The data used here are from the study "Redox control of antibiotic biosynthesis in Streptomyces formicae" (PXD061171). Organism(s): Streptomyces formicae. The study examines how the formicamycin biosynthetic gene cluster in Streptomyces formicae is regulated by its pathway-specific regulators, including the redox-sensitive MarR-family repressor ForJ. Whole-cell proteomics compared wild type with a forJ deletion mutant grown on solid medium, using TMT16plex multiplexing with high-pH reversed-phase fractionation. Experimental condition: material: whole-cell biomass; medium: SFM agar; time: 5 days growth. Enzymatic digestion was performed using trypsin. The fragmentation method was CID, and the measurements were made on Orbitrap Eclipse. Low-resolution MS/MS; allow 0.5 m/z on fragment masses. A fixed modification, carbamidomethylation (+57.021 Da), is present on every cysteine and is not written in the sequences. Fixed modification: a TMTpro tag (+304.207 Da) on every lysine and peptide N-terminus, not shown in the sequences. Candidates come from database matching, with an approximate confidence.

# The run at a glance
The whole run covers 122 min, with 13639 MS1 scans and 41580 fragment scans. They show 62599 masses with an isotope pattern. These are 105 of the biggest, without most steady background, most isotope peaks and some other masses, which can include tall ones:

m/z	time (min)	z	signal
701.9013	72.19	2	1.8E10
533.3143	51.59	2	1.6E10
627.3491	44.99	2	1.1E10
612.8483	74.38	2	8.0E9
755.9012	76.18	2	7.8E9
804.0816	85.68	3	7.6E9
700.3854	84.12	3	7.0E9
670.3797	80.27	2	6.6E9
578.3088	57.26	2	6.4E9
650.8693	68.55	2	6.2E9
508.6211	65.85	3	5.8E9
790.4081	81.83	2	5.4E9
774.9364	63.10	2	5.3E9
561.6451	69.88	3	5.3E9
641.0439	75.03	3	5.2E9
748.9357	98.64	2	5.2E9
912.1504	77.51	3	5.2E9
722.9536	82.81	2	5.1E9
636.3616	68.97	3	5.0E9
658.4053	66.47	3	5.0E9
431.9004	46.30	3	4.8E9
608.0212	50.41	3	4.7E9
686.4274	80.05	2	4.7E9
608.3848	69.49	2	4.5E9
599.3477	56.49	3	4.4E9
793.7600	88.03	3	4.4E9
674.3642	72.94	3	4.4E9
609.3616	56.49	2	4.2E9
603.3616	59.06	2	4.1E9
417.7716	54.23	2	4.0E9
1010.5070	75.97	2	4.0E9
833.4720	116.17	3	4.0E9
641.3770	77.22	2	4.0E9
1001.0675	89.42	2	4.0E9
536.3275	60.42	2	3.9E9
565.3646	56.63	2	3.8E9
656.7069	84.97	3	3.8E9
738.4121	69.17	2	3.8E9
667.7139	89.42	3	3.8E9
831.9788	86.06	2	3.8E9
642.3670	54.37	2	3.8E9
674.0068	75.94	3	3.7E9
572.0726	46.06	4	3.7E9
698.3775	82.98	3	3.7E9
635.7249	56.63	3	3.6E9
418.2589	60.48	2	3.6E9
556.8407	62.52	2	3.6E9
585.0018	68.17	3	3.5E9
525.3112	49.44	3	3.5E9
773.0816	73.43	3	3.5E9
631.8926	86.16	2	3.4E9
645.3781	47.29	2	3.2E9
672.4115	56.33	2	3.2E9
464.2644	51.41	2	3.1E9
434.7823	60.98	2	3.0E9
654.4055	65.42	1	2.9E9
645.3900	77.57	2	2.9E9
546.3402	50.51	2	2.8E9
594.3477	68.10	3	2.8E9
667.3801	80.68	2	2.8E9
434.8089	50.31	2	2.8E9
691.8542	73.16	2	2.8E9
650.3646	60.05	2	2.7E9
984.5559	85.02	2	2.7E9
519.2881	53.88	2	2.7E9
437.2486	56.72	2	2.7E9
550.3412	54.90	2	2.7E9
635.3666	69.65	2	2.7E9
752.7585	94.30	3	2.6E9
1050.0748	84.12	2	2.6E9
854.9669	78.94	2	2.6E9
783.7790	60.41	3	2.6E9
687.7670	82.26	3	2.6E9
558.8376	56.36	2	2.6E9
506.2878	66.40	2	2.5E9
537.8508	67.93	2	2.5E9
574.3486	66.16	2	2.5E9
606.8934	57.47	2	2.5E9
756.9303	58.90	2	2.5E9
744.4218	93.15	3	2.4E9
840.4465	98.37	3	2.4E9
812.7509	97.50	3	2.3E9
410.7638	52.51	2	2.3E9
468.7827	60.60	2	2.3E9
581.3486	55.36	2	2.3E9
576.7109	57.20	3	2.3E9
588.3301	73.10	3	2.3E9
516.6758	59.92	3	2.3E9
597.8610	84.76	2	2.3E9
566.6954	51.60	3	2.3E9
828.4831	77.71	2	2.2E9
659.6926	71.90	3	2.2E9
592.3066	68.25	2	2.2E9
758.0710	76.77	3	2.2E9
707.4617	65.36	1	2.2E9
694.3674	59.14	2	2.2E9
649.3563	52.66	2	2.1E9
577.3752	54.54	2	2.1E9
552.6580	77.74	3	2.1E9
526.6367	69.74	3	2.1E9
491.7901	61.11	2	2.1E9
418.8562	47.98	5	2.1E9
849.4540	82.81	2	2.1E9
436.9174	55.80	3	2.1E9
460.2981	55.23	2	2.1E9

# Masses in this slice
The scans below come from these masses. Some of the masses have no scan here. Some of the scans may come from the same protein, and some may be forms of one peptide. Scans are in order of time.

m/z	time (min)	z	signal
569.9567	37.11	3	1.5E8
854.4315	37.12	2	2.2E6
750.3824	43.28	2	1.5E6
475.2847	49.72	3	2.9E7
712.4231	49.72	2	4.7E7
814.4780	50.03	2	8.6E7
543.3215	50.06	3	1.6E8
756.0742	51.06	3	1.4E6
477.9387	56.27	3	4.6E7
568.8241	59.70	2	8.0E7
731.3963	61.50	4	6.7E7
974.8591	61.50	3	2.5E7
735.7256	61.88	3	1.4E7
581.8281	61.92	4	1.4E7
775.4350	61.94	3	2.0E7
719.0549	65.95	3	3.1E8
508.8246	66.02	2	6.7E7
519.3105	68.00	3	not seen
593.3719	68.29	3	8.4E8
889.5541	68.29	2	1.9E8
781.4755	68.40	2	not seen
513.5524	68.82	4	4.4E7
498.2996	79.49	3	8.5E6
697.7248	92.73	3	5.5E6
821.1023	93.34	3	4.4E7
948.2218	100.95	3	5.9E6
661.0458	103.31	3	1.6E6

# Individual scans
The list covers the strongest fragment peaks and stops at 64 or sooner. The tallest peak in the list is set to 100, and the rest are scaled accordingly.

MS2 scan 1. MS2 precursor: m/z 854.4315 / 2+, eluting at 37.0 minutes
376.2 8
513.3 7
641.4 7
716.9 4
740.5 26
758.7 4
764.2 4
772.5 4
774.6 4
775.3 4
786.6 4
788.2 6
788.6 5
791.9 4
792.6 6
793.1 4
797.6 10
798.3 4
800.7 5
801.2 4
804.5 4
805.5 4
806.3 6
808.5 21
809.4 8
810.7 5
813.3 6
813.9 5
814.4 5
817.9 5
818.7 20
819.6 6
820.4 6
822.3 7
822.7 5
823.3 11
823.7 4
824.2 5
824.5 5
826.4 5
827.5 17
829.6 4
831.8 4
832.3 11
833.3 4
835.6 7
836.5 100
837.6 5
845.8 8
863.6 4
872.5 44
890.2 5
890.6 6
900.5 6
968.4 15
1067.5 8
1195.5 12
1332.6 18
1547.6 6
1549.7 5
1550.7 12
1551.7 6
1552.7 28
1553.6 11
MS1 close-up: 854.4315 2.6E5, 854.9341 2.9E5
Marked peaks:
ion	m/z
b1	376.2
b2	513.3
b3	641.4
b4	740.5
y7	808.5
y7 13C	809.4
a5	872.5
b5	900.5
y8	968.4
y9	1067.5
y10	1195.5
y11	1332.6
Best match: AHQVCPYSNATR - firm

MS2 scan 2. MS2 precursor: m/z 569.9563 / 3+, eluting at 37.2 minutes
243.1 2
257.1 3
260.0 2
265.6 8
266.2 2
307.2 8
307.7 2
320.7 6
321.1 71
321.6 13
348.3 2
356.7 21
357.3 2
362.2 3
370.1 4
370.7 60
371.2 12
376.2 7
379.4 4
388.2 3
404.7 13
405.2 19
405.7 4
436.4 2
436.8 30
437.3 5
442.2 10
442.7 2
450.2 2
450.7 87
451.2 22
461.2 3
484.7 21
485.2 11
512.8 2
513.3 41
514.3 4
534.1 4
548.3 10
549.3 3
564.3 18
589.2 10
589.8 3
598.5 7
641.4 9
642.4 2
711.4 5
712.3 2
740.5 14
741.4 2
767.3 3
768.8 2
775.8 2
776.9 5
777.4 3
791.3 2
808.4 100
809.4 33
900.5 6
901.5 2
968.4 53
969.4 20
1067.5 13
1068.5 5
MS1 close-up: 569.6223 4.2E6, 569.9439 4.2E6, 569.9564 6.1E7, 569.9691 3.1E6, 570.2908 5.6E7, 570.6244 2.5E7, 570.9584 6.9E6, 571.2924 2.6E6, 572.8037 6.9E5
Same neutral mass as scan 1, at another charge and at about the same time. Recurring here: scan 1's b1, b2, b3, b4, b5, y7, y8 and y9.
Marked peaks:
ion	m/z
b3 2+	321.1
a1	348.3
b4 2+	370.7
b1	376.2
y7 2+	405.2
b5 2+	450.7
y4	461.2
y8 2+	484.7
b2	513.3
b2 13C	514.3
y5	548.3
y5 13C	549.3
precursor-H2O 3+	564.3
y10-H2O 2+	589.2
y10 2+	598.5
b3	641.4
b3 13C	642.4
y6	711.4
y6 13C	712.3
b4	740.5
b4 13C	741.4
b11 2+	767.3
y7	808.4
y7 13C	809.4
b5	900.5
b5 13C	901.5
y8	968.4
y8 13C	969.4
y9	1067.5
y9 13C	1068.5
Best match: AHQVCPYSNATR - firm

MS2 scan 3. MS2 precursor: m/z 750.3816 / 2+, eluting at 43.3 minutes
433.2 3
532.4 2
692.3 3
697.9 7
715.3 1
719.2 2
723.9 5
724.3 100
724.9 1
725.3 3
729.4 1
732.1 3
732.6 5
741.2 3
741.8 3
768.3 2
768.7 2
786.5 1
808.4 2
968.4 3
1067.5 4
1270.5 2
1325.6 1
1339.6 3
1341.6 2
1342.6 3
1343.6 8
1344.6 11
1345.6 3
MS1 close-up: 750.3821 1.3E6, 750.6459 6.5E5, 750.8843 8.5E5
Relative to scan 2, this peptide measures about 208.10 Da lighter. The peaks in common include that scan's y7, y8 and y9. Moved by the same mass: scan 2's b3 to 433.2 (b1 here), b4 to 532.4 (b2 here), b5 to 692.3 (b3 here).
Marked peaks:
ion	m/z
b1	433.2
b2	532.4
b3	692.3
y7	808.4
y8	968.4
y9	1067.5
b9	1325.6
Best match: QVCPYSNATR - fair

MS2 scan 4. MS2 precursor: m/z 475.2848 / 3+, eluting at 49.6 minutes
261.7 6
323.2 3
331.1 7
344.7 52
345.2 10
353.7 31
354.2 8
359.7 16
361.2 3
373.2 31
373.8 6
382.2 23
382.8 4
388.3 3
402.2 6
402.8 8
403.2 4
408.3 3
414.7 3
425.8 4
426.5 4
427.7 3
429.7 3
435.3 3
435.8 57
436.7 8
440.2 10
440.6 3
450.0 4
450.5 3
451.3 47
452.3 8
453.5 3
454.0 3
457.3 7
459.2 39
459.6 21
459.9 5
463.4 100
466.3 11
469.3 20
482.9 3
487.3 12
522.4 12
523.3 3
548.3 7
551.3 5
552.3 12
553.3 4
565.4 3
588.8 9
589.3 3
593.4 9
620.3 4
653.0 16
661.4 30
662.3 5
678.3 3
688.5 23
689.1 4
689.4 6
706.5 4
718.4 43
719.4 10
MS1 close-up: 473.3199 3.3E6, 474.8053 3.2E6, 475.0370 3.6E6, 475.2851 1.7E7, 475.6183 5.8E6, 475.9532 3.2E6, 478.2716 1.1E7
Marked peaks:
ion	m/z
y4 2+	353.7
b4 2+	359.7
y5 2+	382.2
y1	451.3
y1 13C	452.3
precursor-H2O 3+	469.3
b2	548.3
y2	552.3
y2 13C	553.3
b3	661.4
b3 13C	662.3
y4	706.5
b4	718.4
b4 13C	719.4
Best match: ENIGPGTK - firm

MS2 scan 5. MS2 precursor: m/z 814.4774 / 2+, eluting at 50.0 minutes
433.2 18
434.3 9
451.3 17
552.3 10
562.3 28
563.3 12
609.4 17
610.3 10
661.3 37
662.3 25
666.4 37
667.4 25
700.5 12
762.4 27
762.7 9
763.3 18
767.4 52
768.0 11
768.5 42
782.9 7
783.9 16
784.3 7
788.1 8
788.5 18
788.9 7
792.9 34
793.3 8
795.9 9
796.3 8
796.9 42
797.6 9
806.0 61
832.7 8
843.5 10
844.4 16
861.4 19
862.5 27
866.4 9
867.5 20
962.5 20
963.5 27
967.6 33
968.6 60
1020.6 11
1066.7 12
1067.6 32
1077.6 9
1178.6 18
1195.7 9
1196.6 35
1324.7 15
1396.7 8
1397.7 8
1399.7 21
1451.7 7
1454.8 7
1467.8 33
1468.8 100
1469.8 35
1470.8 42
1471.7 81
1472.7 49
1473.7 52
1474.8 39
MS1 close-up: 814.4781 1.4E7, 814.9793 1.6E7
Marked peaks:
ion	m/z
b1	433.2
y1	451.3
y2	552.3
b2	562.3
b2 13C	563.3
y3	609.4
b3	661.3
y4	666.4
b4	762.4
y5	767.4
b5-H2O	843.5
b5-NH3	844.4
b5	861.4
y6	866.4
b6	962.5
y7	967.6
y8	1066.7
y9-NH3	1178.6
y9	1195.7
Best match: QEVTVTGGTK - firm

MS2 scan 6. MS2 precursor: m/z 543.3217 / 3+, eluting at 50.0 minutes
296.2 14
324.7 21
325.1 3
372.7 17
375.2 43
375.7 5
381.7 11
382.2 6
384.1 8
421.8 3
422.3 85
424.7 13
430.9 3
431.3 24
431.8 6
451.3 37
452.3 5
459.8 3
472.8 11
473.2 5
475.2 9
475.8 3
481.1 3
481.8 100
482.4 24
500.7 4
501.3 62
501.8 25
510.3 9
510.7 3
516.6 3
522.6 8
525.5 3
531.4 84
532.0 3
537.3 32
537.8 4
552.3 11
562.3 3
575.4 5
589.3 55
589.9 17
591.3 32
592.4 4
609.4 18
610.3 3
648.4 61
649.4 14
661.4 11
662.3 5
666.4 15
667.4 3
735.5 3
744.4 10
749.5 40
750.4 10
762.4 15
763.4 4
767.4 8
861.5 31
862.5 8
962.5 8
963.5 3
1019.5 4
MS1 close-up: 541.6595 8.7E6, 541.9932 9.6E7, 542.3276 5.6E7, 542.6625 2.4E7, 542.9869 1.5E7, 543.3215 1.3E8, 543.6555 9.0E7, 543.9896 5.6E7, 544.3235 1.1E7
Same neutral mass as scan 5, in a different charge state and at about the same time. The peaks in common include scan 5's b4, b5, b6, y1, y2, y3, y4 and y5.
Marked peaks:
ion	m/z
b4 2+	381.7
y5 2+	384.1
b5-H2O 2+	422.3
y6-H2O 2+	424.7
b5 2+	431.3
y1	451.3
y1 13C	452.3
b6-H2O 2+	472.8
b6 2+	481.8
b7-H2O 2+	501.3
b7 2+	510.3
precursor-H2O 3+	537.3
y2	552.3
b2	562.3
b9 2+	589.3
y3-H2O	591.3
y3	609.4
y3 13C	610.3
y4-H2O	648.4
b3	661.4
b3 13C	662.3
y4	666.4
y4 13C	667.4
b4-H2O	744.4
b4	762.4
b4 13C	763.4
y5	767.4
b5	861.5
b5 13C	862.5
b6	962.5
b6 13C	963.5
b7	1019.5
Best match: QEVTVTGGTK - firm

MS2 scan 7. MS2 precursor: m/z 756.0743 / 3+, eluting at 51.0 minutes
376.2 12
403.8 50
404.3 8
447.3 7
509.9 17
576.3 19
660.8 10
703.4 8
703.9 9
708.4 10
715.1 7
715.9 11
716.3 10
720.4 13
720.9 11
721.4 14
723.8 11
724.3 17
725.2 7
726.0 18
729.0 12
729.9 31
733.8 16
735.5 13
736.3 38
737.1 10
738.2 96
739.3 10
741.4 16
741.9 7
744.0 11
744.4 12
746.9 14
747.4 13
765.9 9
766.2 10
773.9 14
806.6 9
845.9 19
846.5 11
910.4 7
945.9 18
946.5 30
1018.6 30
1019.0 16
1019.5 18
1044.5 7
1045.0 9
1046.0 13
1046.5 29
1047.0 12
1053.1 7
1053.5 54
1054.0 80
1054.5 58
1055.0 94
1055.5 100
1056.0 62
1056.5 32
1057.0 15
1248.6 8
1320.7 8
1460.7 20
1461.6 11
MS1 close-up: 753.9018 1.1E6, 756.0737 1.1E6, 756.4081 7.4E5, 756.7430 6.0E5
Marked peaks:
ion	m/z
b1	376.2
y5 2+	403.8
b2	447.3
y7 2+	509.9
b3	576.3
y11 2+	660.8
y12-H2O 2+ or a4	708.4
y4	735.5
b4	736.3
b4 13C	737.1
y13 2+	765.9
y5	806.6
y14 2+	845.9
y15 2+	910.4
y16 2+	945.9
b6	946.5
y7	1018.6
b16 2+	1046.5
b10	1248.6
y11	1320.7
b12	1460.7
b12 13C	1461.6
Best match: AAECPLGSGTPDAAGKR - firm

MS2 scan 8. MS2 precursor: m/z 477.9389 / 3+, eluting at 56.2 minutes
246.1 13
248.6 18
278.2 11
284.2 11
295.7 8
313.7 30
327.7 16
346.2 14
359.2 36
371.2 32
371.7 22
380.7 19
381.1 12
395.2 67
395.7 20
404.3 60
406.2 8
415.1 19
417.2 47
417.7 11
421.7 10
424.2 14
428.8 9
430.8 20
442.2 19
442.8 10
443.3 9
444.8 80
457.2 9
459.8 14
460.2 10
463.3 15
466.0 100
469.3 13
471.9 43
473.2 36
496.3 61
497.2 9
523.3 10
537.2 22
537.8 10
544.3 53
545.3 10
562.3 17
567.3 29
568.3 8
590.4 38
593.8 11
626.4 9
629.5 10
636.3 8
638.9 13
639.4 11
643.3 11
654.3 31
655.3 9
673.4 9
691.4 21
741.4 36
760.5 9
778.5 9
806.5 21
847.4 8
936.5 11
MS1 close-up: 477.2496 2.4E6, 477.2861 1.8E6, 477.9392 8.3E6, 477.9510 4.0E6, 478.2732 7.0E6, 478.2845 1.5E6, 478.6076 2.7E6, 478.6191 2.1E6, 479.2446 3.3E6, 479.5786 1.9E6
Marked peaks:
ion	m/z
y2	246.1
y5 2+	284.2
y6 2+	327.7
y3	359.2
y7 2+	371.2
b1	404.3
y8 2+	421.7
precursor-H2O 3+	471.9
y4	496.3
y4 13C	497.2
b7 2+	537.2
a2	562.3
y5	567.3
y5 13C	568.3
b2	590.4
b8 2+	593.8
b9 2+	629.5
y6	654.3
y6 13C	655.3
b3-H2O	673.4
b3	691.4
y7	741.4
b4	778.5
b5-H2O	847.4
b6	936.5
Best match: VWTSSAHLAR - firm

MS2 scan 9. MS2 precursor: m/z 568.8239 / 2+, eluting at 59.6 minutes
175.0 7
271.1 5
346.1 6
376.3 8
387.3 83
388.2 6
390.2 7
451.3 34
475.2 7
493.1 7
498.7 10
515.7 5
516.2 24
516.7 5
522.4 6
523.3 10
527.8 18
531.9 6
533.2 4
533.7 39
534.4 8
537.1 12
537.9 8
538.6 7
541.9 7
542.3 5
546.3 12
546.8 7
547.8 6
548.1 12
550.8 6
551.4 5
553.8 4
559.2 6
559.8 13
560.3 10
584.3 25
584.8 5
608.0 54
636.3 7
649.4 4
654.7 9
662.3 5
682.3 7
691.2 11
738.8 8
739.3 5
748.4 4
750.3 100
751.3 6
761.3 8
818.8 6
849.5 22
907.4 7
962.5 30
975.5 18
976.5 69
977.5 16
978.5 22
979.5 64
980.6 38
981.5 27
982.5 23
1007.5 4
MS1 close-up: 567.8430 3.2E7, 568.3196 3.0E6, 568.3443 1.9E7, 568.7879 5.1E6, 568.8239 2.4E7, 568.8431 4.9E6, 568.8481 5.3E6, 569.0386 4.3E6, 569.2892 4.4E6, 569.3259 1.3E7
Marked peaks:
ion	m/z
y1	175.0
y2-NH3	271.1
b1	376.3
y3	387.3
y3 13C	388.2
b2	475.2
precursor-H2O 2+	559.8
y5	662.3
b4	750.3
b4 13C	751.3
y6	761.3
b5	849.5
b6	962.5
Best match: AVCDVLR - good

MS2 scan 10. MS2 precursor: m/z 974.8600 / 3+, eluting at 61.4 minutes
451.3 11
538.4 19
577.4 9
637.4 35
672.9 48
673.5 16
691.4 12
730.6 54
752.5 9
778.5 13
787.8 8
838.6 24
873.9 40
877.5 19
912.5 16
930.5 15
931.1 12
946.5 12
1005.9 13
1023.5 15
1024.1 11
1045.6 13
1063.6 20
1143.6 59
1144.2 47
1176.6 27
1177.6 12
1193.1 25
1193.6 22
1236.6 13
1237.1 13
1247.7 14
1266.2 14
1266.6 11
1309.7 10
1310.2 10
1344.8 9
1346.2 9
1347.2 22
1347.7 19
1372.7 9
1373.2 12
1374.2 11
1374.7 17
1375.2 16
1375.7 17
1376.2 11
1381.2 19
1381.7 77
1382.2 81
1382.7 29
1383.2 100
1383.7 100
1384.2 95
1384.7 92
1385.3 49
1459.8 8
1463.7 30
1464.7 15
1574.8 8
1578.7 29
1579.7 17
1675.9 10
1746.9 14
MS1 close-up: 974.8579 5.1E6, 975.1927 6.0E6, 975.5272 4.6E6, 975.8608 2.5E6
Marked peaks:
ion	m/z
y1	451.3
y2	538.4
b4	577.4
y3	637.4
y6 2+	672.9
b5	691.4
y7 2+	730.6
y4	752.5
b6	778.5
y8 2+	787.8
y9 2+ or y19-H2O 3+	838.6
y10 2+	873.9
b7	877.5
y5	912.5
y11 2+	930.5
b8-H2O	946.5
b15 2+	1005.9
y13 2+	1023.5
b9-H2O	1045.6
b9	1063.6
b17 2+	1143.6
b10	1176.6
b10 13C	1177.6
b18 2+	1193.1
b19 2+	1236.6
b11	1247.7
y19 2+	1266.2
y6	1344.8
y7	1459.8
b13	1463.7
b13 13C	1464.7
y8	1574.8
b14	1578.7
b14 13C	1579.7
y9	1675.9
y10	1746.9
Best match: SGGANSVSVIATDDKCDVSK - firm

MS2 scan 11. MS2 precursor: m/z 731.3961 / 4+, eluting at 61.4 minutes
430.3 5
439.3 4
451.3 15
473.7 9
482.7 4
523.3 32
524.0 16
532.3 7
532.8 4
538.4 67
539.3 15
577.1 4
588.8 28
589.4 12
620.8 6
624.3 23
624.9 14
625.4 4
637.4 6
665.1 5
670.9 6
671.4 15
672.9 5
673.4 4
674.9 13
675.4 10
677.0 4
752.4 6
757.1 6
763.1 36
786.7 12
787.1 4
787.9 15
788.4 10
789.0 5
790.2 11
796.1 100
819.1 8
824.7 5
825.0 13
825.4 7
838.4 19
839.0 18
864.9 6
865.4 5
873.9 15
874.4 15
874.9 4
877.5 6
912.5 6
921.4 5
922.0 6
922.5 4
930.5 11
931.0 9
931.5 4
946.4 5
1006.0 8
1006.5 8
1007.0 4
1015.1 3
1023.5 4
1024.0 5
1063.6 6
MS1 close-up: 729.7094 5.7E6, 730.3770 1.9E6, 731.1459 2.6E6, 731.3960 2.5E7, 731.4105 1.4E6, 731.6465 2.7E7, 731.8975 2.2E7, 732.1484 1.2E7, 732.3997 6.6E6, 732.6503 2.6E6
The same neutral mass as scan 10, in a different charge state and at about the same time. Recurring here: that scan's y2, y3, y4, y5, y8 2+, y10 2+, y11 2+ and y13 2+.
Marked peaks:
ion	m/z
y1	451.3
y2	538.4
y2 13C	539.3
b10 2+	588.8
b11 2+	624.3
y3	637.4
b12 2+	674.9
y4	752.4
y8 2+	787.9
b14 2+	790.2
y10 2+	873.9
b7	877.5
y5	912.5
y11 2+	930.5
b8-H2O	946.4
b15 2+	1006.0
y13 2+	1023.5
b9	1063.6
Best match: SGGANSVSVIATDDKCDVSK - firm

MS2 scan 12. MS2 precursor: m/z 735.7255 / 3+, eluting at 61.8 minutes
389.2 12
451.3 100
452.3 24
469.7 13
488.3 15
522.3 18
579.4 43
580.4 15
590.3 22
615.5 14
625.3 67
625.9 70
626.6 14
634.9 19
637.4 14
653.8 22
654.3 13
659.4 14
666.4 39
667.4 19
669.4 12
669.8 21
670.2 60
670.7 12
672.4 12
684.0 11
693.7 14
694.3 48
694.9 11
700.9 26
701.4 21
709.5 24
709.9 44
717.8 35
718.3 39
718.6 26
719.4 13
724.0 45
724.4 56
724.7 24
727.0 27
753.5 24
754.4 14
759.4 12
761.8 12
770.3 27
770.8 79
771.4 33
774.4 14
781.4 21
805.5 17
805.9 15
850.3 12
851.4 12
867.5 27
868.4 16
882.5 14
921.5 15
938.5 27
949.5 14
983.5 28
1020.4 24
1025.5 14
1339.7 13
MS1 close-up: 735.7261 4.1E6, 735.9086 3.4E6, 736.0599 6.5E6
Marked peaks:
ion	m/z
y1	451.3
y1 13C	452.3
y6 2+ or b6 2+	469.7
y2	579.4
y2 13C	580.4
b10-H2O 2+	625.3
y10 2+	634.9
b4	659.4
y3	666.4
y3 13C	667.4
b11 2+	670.2
b12-H2O 2+	717.8
b12 2+	727.0
y4	753.5
y4 13C	754.4
b13 2+	770.8
y5	867.5
y5 13C	868.4
y6-NH3	921.5
y6	938.5
Best match: LVAADYGDSAANSSQK - firm

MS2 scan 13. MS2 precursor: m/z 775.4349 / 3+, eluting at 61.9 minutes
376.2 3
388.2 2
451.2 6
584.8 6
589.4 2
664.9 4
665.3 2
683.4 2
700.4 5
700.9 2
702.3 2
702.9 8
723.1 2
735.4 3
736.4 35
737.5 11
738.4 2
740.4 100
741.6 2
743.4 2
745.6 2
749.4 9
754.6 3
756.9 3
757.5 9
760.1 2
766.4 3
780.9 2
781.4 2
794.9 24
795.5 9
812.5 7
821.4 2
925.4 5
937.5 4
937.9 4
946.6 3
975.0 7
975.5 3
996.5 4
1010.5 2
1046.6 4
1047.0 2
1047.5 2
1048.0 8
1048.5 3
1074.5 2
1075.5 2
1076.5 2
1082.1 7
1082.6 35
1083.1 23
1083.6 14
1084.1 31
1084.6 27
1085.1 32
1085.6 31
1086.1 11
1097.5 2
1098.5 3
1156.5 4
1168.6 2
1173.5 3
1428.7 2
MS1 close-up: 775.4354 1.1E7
Marked peaks:
ion	m/z
b1	376.2
y1	451.2
y6 2+	664.9
b4	683.4
y7 2+	700.4
y4	736.4
y4 13C	737.5
y8 2+	756.9
b9 2+	794.9
b5	812.5
b6	925.4
y11 2+	946.6
y12 2+	975.0
b7	996.5
b8	1156.5
Best match: AGSYEIACKPGMK - firm

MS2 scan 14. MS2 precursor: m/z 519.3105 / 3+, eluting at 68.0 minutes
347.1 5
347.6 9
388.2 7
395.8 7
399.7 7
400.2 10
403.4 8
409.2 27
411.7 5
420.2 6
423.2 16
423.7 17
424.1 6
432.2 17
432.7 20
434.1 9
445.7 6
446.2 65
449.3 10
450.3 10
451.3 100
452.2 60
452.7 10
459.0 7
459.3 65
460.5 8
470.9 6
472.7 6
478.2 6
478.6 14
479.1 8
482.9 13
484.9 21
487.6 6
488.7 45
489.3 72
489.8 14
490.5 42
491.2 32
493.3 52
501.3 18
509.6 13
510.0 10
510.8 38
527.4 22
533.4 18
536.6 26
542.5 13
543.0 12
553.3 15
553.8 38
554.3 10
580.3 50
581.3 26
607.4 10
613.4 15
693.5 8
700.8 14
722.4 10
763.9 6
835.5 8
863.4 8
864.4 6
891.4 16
Marked peaks:
ion	m/z
b1	420.2
b6 2+	432.2
y1	451.3
b7 2+	489.3
b2	491.2
y7 2+	533.4
b8 2+	553.8
y2	580.3
y2 13C	581.3
y3	693.5
b6	863.4
Best match: DALTSAIEK - good

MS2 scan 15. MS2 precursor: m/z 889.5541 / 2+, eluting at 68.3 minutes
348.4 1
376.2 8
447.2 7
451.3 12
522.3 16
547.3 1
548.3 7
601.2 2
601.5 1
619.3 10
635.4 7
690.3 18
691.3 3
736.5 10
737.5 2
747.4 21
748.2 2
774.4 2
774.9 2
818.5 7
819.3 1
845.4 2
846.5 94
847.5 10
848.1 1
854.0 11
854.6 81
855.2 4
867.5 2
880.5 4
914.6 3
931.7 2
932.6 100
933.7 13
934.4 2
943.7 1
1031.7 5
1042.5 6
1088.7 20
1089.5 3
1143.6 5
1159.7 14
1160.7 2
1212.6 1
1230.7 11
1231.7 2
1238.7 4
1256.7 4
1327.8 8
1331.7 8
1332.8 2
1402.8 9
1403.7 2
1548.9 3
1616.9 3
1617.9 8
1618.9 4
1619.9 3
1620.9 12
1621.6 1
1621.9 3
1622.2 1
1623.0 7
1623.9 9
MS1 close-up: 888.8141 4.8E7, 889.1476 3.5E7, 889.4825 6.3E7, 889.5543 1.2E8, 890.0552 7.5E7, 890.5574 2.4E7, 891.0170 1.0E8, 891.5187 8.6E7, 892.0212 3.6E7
Marked peaks:
ion	m/z
b1	376.2
b2	447.2
y1	451.3
y2	522.3
b3	548.3
b4	619.3
y3	635.4
b5	690.3
b5 13C	691.3
y4	736.5
y4 13C	737.5
b6	747.4
b7	846.5
b7 13C	847.5
precursor-H2O 2+	880.5
y6-H2O	914.6
y6	932.6
y6 13C	933.7
y7	1031.7
b9	1042.5
y8	1088.7
y8 13C	1089.5
b10	1143.6
y9	1159.7
y9 13C	1160.7
y10	1230.7
y10 13C	1231.7
b11-H2O	1238.7
b11	1256.7
b12	1327.8
y11	1331.7
y11 13C	1332.8
y12	1402.8
y12 13C	1403.7
Best match: AATAAGVPVTIAK - firm

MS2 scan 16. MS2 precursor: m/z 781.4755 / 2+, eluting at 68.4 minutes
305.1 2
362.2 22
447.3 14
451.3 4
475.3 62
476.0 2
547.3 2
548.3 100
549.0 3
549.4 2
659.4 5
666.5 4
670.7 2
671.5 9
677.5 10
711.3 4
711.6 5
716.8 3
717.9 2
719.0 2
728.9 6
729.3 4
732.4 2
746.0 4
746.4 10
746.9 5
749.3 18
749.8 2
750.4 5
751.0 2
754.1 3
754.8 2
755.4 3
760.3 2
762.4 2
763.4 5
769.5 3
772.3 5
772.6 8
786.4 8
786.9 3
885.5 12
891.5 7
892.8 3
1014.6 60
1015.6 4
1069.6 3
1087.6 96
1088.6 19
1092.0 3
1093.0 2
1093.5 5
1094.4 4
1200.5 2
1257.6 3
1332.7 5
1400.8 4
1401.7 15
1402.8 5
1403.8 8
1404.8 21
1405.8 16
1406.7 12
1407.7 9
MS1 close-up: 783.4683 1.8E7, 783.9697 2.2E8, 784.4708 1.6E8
Marked peaks:
ion	m/z
b1	362.2
a2	447.3
y1	451.3
b2	475.3
y2	548.3
y3-H2O	659.4
b4	671.5
y3	677.5
precursor-H2O 2+	772.6
b5	786.4
b6	885.5
y5	891.5
b7	1014.6
b7 13C	1015.6
y7-H2O	1069.6
y7	1087.6
y7 13C	1088.6
Best match: GIPVDVEPK - firm

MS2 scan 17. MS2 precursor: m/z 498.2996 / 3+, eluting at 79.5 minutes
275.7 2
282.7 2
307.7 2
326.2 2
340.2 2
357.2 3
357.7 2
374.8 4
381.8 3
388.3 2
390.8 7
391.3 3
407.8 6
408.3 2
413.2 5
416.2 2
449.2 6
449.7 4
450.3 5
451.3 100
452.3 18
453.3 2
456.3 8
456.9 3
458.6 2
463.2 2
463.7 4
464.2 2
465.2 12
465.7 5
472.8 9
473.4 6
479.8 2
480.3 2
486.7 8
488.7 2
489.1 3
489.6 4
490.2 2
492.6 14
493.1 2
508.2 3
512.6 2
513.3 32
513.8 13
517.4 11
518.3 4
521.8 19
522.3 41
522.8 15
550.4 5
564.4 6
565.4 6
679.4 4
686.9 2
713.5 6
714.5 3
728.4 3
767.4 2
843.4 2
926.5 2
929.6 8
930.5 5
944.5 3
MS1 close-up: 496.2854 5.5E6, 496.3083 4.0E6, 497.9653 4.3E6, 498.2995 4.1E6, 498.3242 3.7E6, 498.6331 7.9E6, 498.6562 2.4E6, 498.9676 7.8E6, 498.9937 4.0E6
Marked peaks:
ion	m/z
y4 2+	407.8
y1	451.3
y1 13C	452.3
precursor-H2O 3+	492.6
b7-H2O 2+ or b7-NH3 2+	513.3
b7 2+	521.8
b4	679.4
Best match: GMADLHLK - good

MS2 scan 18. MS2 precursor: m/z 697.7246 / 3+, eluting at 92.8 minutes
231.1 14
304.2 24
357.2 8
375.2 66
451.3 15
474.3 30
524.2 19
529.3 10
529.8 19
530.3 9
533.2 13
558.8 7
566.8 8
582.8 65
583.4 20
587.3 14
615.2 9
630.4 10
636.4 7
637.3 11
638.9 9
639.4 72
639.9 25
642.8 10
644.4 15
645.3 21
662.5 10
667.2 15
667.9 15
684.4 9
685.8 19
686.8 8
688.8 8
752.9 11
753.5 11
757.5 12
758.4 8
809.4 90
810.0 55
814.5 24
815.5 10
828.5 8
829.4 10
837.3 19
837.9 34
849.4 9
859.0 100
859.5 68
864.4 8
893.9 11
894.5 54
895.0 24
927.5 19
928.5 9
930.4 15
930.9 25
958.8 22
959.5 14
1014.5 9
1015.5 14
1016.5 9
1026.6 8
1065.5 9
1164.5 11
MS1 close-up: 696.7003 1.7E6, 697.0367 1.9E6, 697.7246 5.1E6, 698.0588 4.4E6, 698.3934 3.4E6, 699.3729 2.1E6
Marked peaks:
ion	m/z
y2	304.2
y3	375.2
y4	474.3
b8-H2O 2+	524.2
b8 2+	533.2
b9 2+	582.8
y5	587.3
b10-H2O 2+	630.4
b10 2+	639.4
y6-NH3	684.4
b12 2+	752.9
b13 2+	809.4
y7	814.5
y7 13C	815.5
b6	849.4
b14 2+	859.0
b15 2+	894.5
y8	927.5
y8 13C	928.5
b16 2+	959.5
y9	1026.6
b8	1065.5
b9	1164.5
Best match: SIEGGTSEVLLNIVAER - good

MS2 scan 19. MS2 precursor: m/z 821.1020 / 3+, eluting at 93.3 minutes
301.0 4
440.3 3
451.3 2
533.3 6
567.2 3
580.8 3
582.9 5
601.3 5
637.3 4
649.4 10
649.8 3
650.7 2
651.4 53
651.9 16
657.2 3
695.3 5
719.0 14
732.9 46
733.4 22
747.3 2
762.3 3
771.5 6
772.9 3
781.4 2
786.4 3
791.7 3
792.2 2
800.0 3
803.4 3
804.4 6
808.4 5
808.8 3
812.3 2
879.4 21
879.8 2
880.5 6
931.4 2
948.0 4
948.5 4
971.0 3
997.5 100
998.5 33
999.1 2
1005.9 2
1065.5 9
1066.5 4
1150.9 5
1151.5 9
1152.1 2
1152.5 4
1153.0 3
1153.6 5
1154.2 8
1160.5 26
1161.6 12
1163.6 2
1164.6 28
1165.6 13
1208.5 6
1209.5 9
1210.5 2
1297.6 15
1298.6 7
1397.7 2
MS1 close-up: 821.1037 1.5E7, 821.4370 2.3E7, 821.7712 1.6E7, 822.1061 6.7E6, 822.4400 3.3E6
Marked peaks:
ion	m/z
b2	567.2
y12 2+	580.8
y7	601.3
y13 2+	649.4
b9 2+	651.4
b4	695.3
b10 2+	732.9
y9	771.5
b11 2+	781.4
b5	808.4
b6	879.4
y19 2+	948.0
y11	997.5
y11 13C	998.5
b7	1065.5
b7 13C	1066.5
y12	1160.5
y12 13C	1161.6
b8	1164.6
b8 13C	1165.6
y13	1297.6
y13 13C	1298.6
Best match: FDAGLAWVHYPEGLGGLGAAR - firm

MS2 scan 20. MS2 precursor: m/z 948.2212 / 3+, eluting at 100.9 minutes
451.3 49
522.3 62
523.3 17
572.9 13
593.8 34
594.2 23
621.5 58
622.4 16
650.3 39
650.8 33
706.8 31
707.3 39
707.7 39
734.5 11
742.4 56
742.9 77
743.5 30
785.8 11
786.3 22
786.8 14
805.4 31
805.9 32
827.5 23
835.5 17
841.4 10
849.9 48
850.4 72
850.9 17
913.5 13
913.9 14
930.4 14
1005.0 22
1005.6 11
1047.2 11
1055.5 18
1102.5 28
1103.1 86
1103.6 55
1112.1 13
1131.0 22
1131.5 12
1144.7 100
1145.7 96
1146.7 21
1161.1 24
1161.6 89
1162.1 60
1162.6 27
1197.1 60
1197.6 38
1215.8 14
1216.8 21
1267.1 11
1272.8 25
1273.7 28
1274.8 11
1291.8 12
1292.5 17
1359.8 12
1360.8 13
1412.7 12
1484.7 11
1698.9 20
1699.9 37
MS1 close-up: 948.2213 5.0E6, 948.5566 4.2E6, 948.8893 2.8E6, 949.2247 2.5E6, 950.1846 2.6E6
Marked peaks:
ion	m/z
y1	451.3
y2	522.3
y2 13C	523.3
y8 2+	572.9
y3	621.5
y3 13C	622.4
b11 2+	707.3
y4	734.5
b12 2+	742.9
b13 2+	786.3
b14-H2O 2+	805.4
y5	835.5
b15 2+	850.4
b18 2+	1005.0
b19 2+	1055.5
b20-H2O 2+	1102.5
b20 2+	1112.1
y8	1144.7
b21 2+	1161.6
b22 2+	1197.1
y9	1215.8
y10	1272.8
y11	1359.8
y11 13C	1360.8
b11	1412.7
b15	1698.9
Best match: AADDPQVNALLASGAPVITLVAK - good

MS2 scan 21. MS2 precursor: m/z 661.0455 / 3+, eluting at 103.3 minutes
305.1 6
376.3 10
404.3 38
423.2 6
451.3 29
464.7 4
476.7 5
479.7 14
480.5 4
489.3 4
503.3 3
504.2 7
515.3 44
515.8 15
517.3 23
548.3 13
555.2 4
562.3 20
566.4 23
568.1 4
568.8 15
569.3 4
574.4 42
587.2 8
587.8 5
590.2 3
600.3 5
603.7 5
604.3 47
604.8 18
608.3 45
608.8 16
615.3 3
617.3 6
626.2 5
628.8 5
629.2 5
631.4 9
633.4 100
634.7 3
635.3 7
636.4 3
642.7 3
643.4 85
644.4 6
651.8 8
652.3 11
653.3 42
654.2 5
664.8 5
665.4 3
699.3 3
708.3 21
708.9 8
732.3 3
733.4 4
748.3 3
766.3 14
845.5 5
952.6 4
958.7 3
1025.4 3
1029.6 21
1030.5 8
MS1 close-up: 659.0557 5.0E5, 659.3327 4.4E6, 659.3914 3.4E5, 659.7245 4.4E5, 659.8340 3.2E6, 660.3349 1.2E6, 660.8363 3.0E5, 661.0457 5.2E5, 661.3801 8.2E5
Marked peaks:
ion	m/z
b6 2+	423.2
y1	451.3
y5 2+	476.7
b7 2+	479.7
b2-H2O	489.3
b8 2+	515.3
y2-H2O	548.3
y2	566.4
y7 2+	568.8
b3	604.3
b9 2+	608.3
y3-H2O	635.3
y3	653.3
y3 13C	654.2
b10 2+	664.8
b11 2+	708.3
b5	732.3
y4	766.3
b6	845.5
y5	952.6
b8	1029.6
b8 13C	1030.5
Best match: DSPAGLLAWISDK - firm

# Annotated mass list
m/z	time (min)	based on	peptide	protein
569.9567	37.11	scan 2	AHQVCPYSNATR	Organic hydroperoxide resistance protein (A0A291Q7C5)
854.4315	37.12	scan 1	AHQVCPYSNATR	Organic hydroperoxide resistance protein (A0A291Q7C5)
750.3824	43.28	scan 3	QVCPYSNATR (uncertain)	Organic hydroperoxide resistance protein (A0A291Q7C5), if the peptide is right
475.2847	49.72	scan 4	ENIGPGTK	Ferrous iron transport periplasmic protein EfeO, contains peptidase-M75 domain and (Frequently) cupredoxin-like domain (A0A291Q6D4)
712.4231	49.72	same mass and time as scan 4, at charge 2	ENIGPGTK	Ferrous iron transport periplasmic protein EfeO, contains peptidase-M75 domain and (Frequently) cupredoxin-like domain (A0A291Q6D4)
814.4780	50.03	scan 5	QEVTVTGGTK	Ferrous iron transport periplasmic protein EfeO, contains peptidase-M75 domain and (Frequently) cupredoxin-like domain (A0A291Q6D4)
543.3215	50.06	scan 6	QEVTVTGGTK	Ferrous iron transport periplasmic protein EfeO, contains peptidase-M75 domain and (Frequently) cupredoxin-like domain (A0A291Q6D4)
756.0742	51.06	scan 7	AAECPLGSGTPDAAGKR	Putative exported protease (A0A291QD07)
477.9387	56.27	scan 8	VWTSSAHLAR	Putative acyl-CoA dehydrogenase (A0A291Q2U4)
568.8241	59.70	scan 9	AVCDVLR	DNA topoisomerase (ATP-hydrolyzing) (A0A291QHL7)
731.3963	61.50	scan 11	SGGANSVSVIATDDKCDVSK	Ferrous iron transport periplasmic protein EfeO, contains peptidase-M75 domain and (Frequently) cupredoxin-like domain (A0A291Q6D4)
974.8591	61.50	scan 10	SGGANSVSVIATDDKCDVSK	Ferrous iron transport periplasmic protein EfeO, contains peptidase-M75 domain and (Frequently) cupredoxin-like domain (A0A291Q6D4)
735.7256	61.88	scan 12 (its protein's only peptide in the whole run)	LVAADYGDSAANSSQK	Putative secreted solute-binding protein (A0A291QB37) (rests on one peptide)
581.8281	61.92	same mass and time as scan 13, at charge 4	AGSYEIACKPGMK	Ferrous iron transport periplasmic protein EfeO, contains peptidase-M75 domain and (Frequently) cupredoxin-like domain (A0A291Q6D4)
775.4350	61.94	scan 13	AGSYEIACKPGMK	Ferrous iron transport periplasmic protein EfeO, contains peptidase-M75 domain and (Frequently) cupredoxin-like domain (A0A291Q6D4)
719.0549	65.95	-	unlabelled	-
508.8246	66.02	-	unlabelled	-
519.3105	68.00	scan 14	DALTSAIEK	Putative exported protease (A0A291QD07)
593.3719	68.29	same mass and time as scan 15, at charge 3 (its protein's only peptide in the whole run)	AATAAGVPVTIAK	Phosphocarrier protein HPr (A0A291QHS7) (rests on one peptide)
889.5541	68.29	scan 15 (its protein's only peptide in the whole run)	AATAAGVPVTIAK	Phosphocarrier protein HPr (A0A291QHS7) (rests on one peptide)
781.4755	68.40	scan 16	GIPVDVEPK	DNA topoisomerase (ATP-hydrolyzing) (A0A291QHL7)
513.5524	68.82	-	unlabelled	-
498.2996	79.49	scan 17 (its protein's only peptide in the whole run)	GMADLHLK	Helix-turn-helix transcriptional regulator (A0ABY3WVH0) (rests on one peptide)
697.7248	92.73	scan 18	SIEGGTSEVLLNIVAER	Putative acyl-CoA dehydrogenase (A0A291Q2U4)
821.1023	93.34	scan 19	FDAGLAWVHYPEGLGGLGAAR	Putative acyl-CoA dehydrogenase (A0A291Q2U4)
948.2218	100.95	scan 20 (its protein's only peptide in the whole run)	AADDPQVNALLASGAPVITLVAK	Citramalate synthase (A0A291QG03) (rests on one peptide)
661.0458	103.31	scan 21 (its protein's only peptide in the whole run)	DSPAGLLAWISDK	Epoxide hydrolase (A0A291Q137) (rests on one peptide)

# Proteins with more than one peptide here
- Scans 4, 5, 6, 10, 11 and 13: 4 peptides of Ferrous iron transport periplasmic protein EfeO, contains peptidase-M75 domain and (Frequently) cupredoxin-like domain (KY5_2273, A0A291Q6D4). These scans cover residues 35-54, 90-97, 106-118 and 124-133 of its 391 residues.
- Scans 7 and 14: 2 peptides of Putative exported protease (KY5_4369, A0A291QD07). These scans cover residues 291-307 and 354-362 of its 523 residues.
- Scans 8, 18 and 19: 3 peptides of Putative acyl-CoA dehydrogenase (KY5_0787c, A0A291Q2U4). These scans cover residues 33-53, 144-153 and 356-372 of its 393 residues.
- Scans 9 and 16: 2 peptides of DNA topoisomerase (ATP-hydrolyzing) (KY5_5956, A0A291QHL7). These scans cover residues 94-102 and 273-279 of its 707 residues.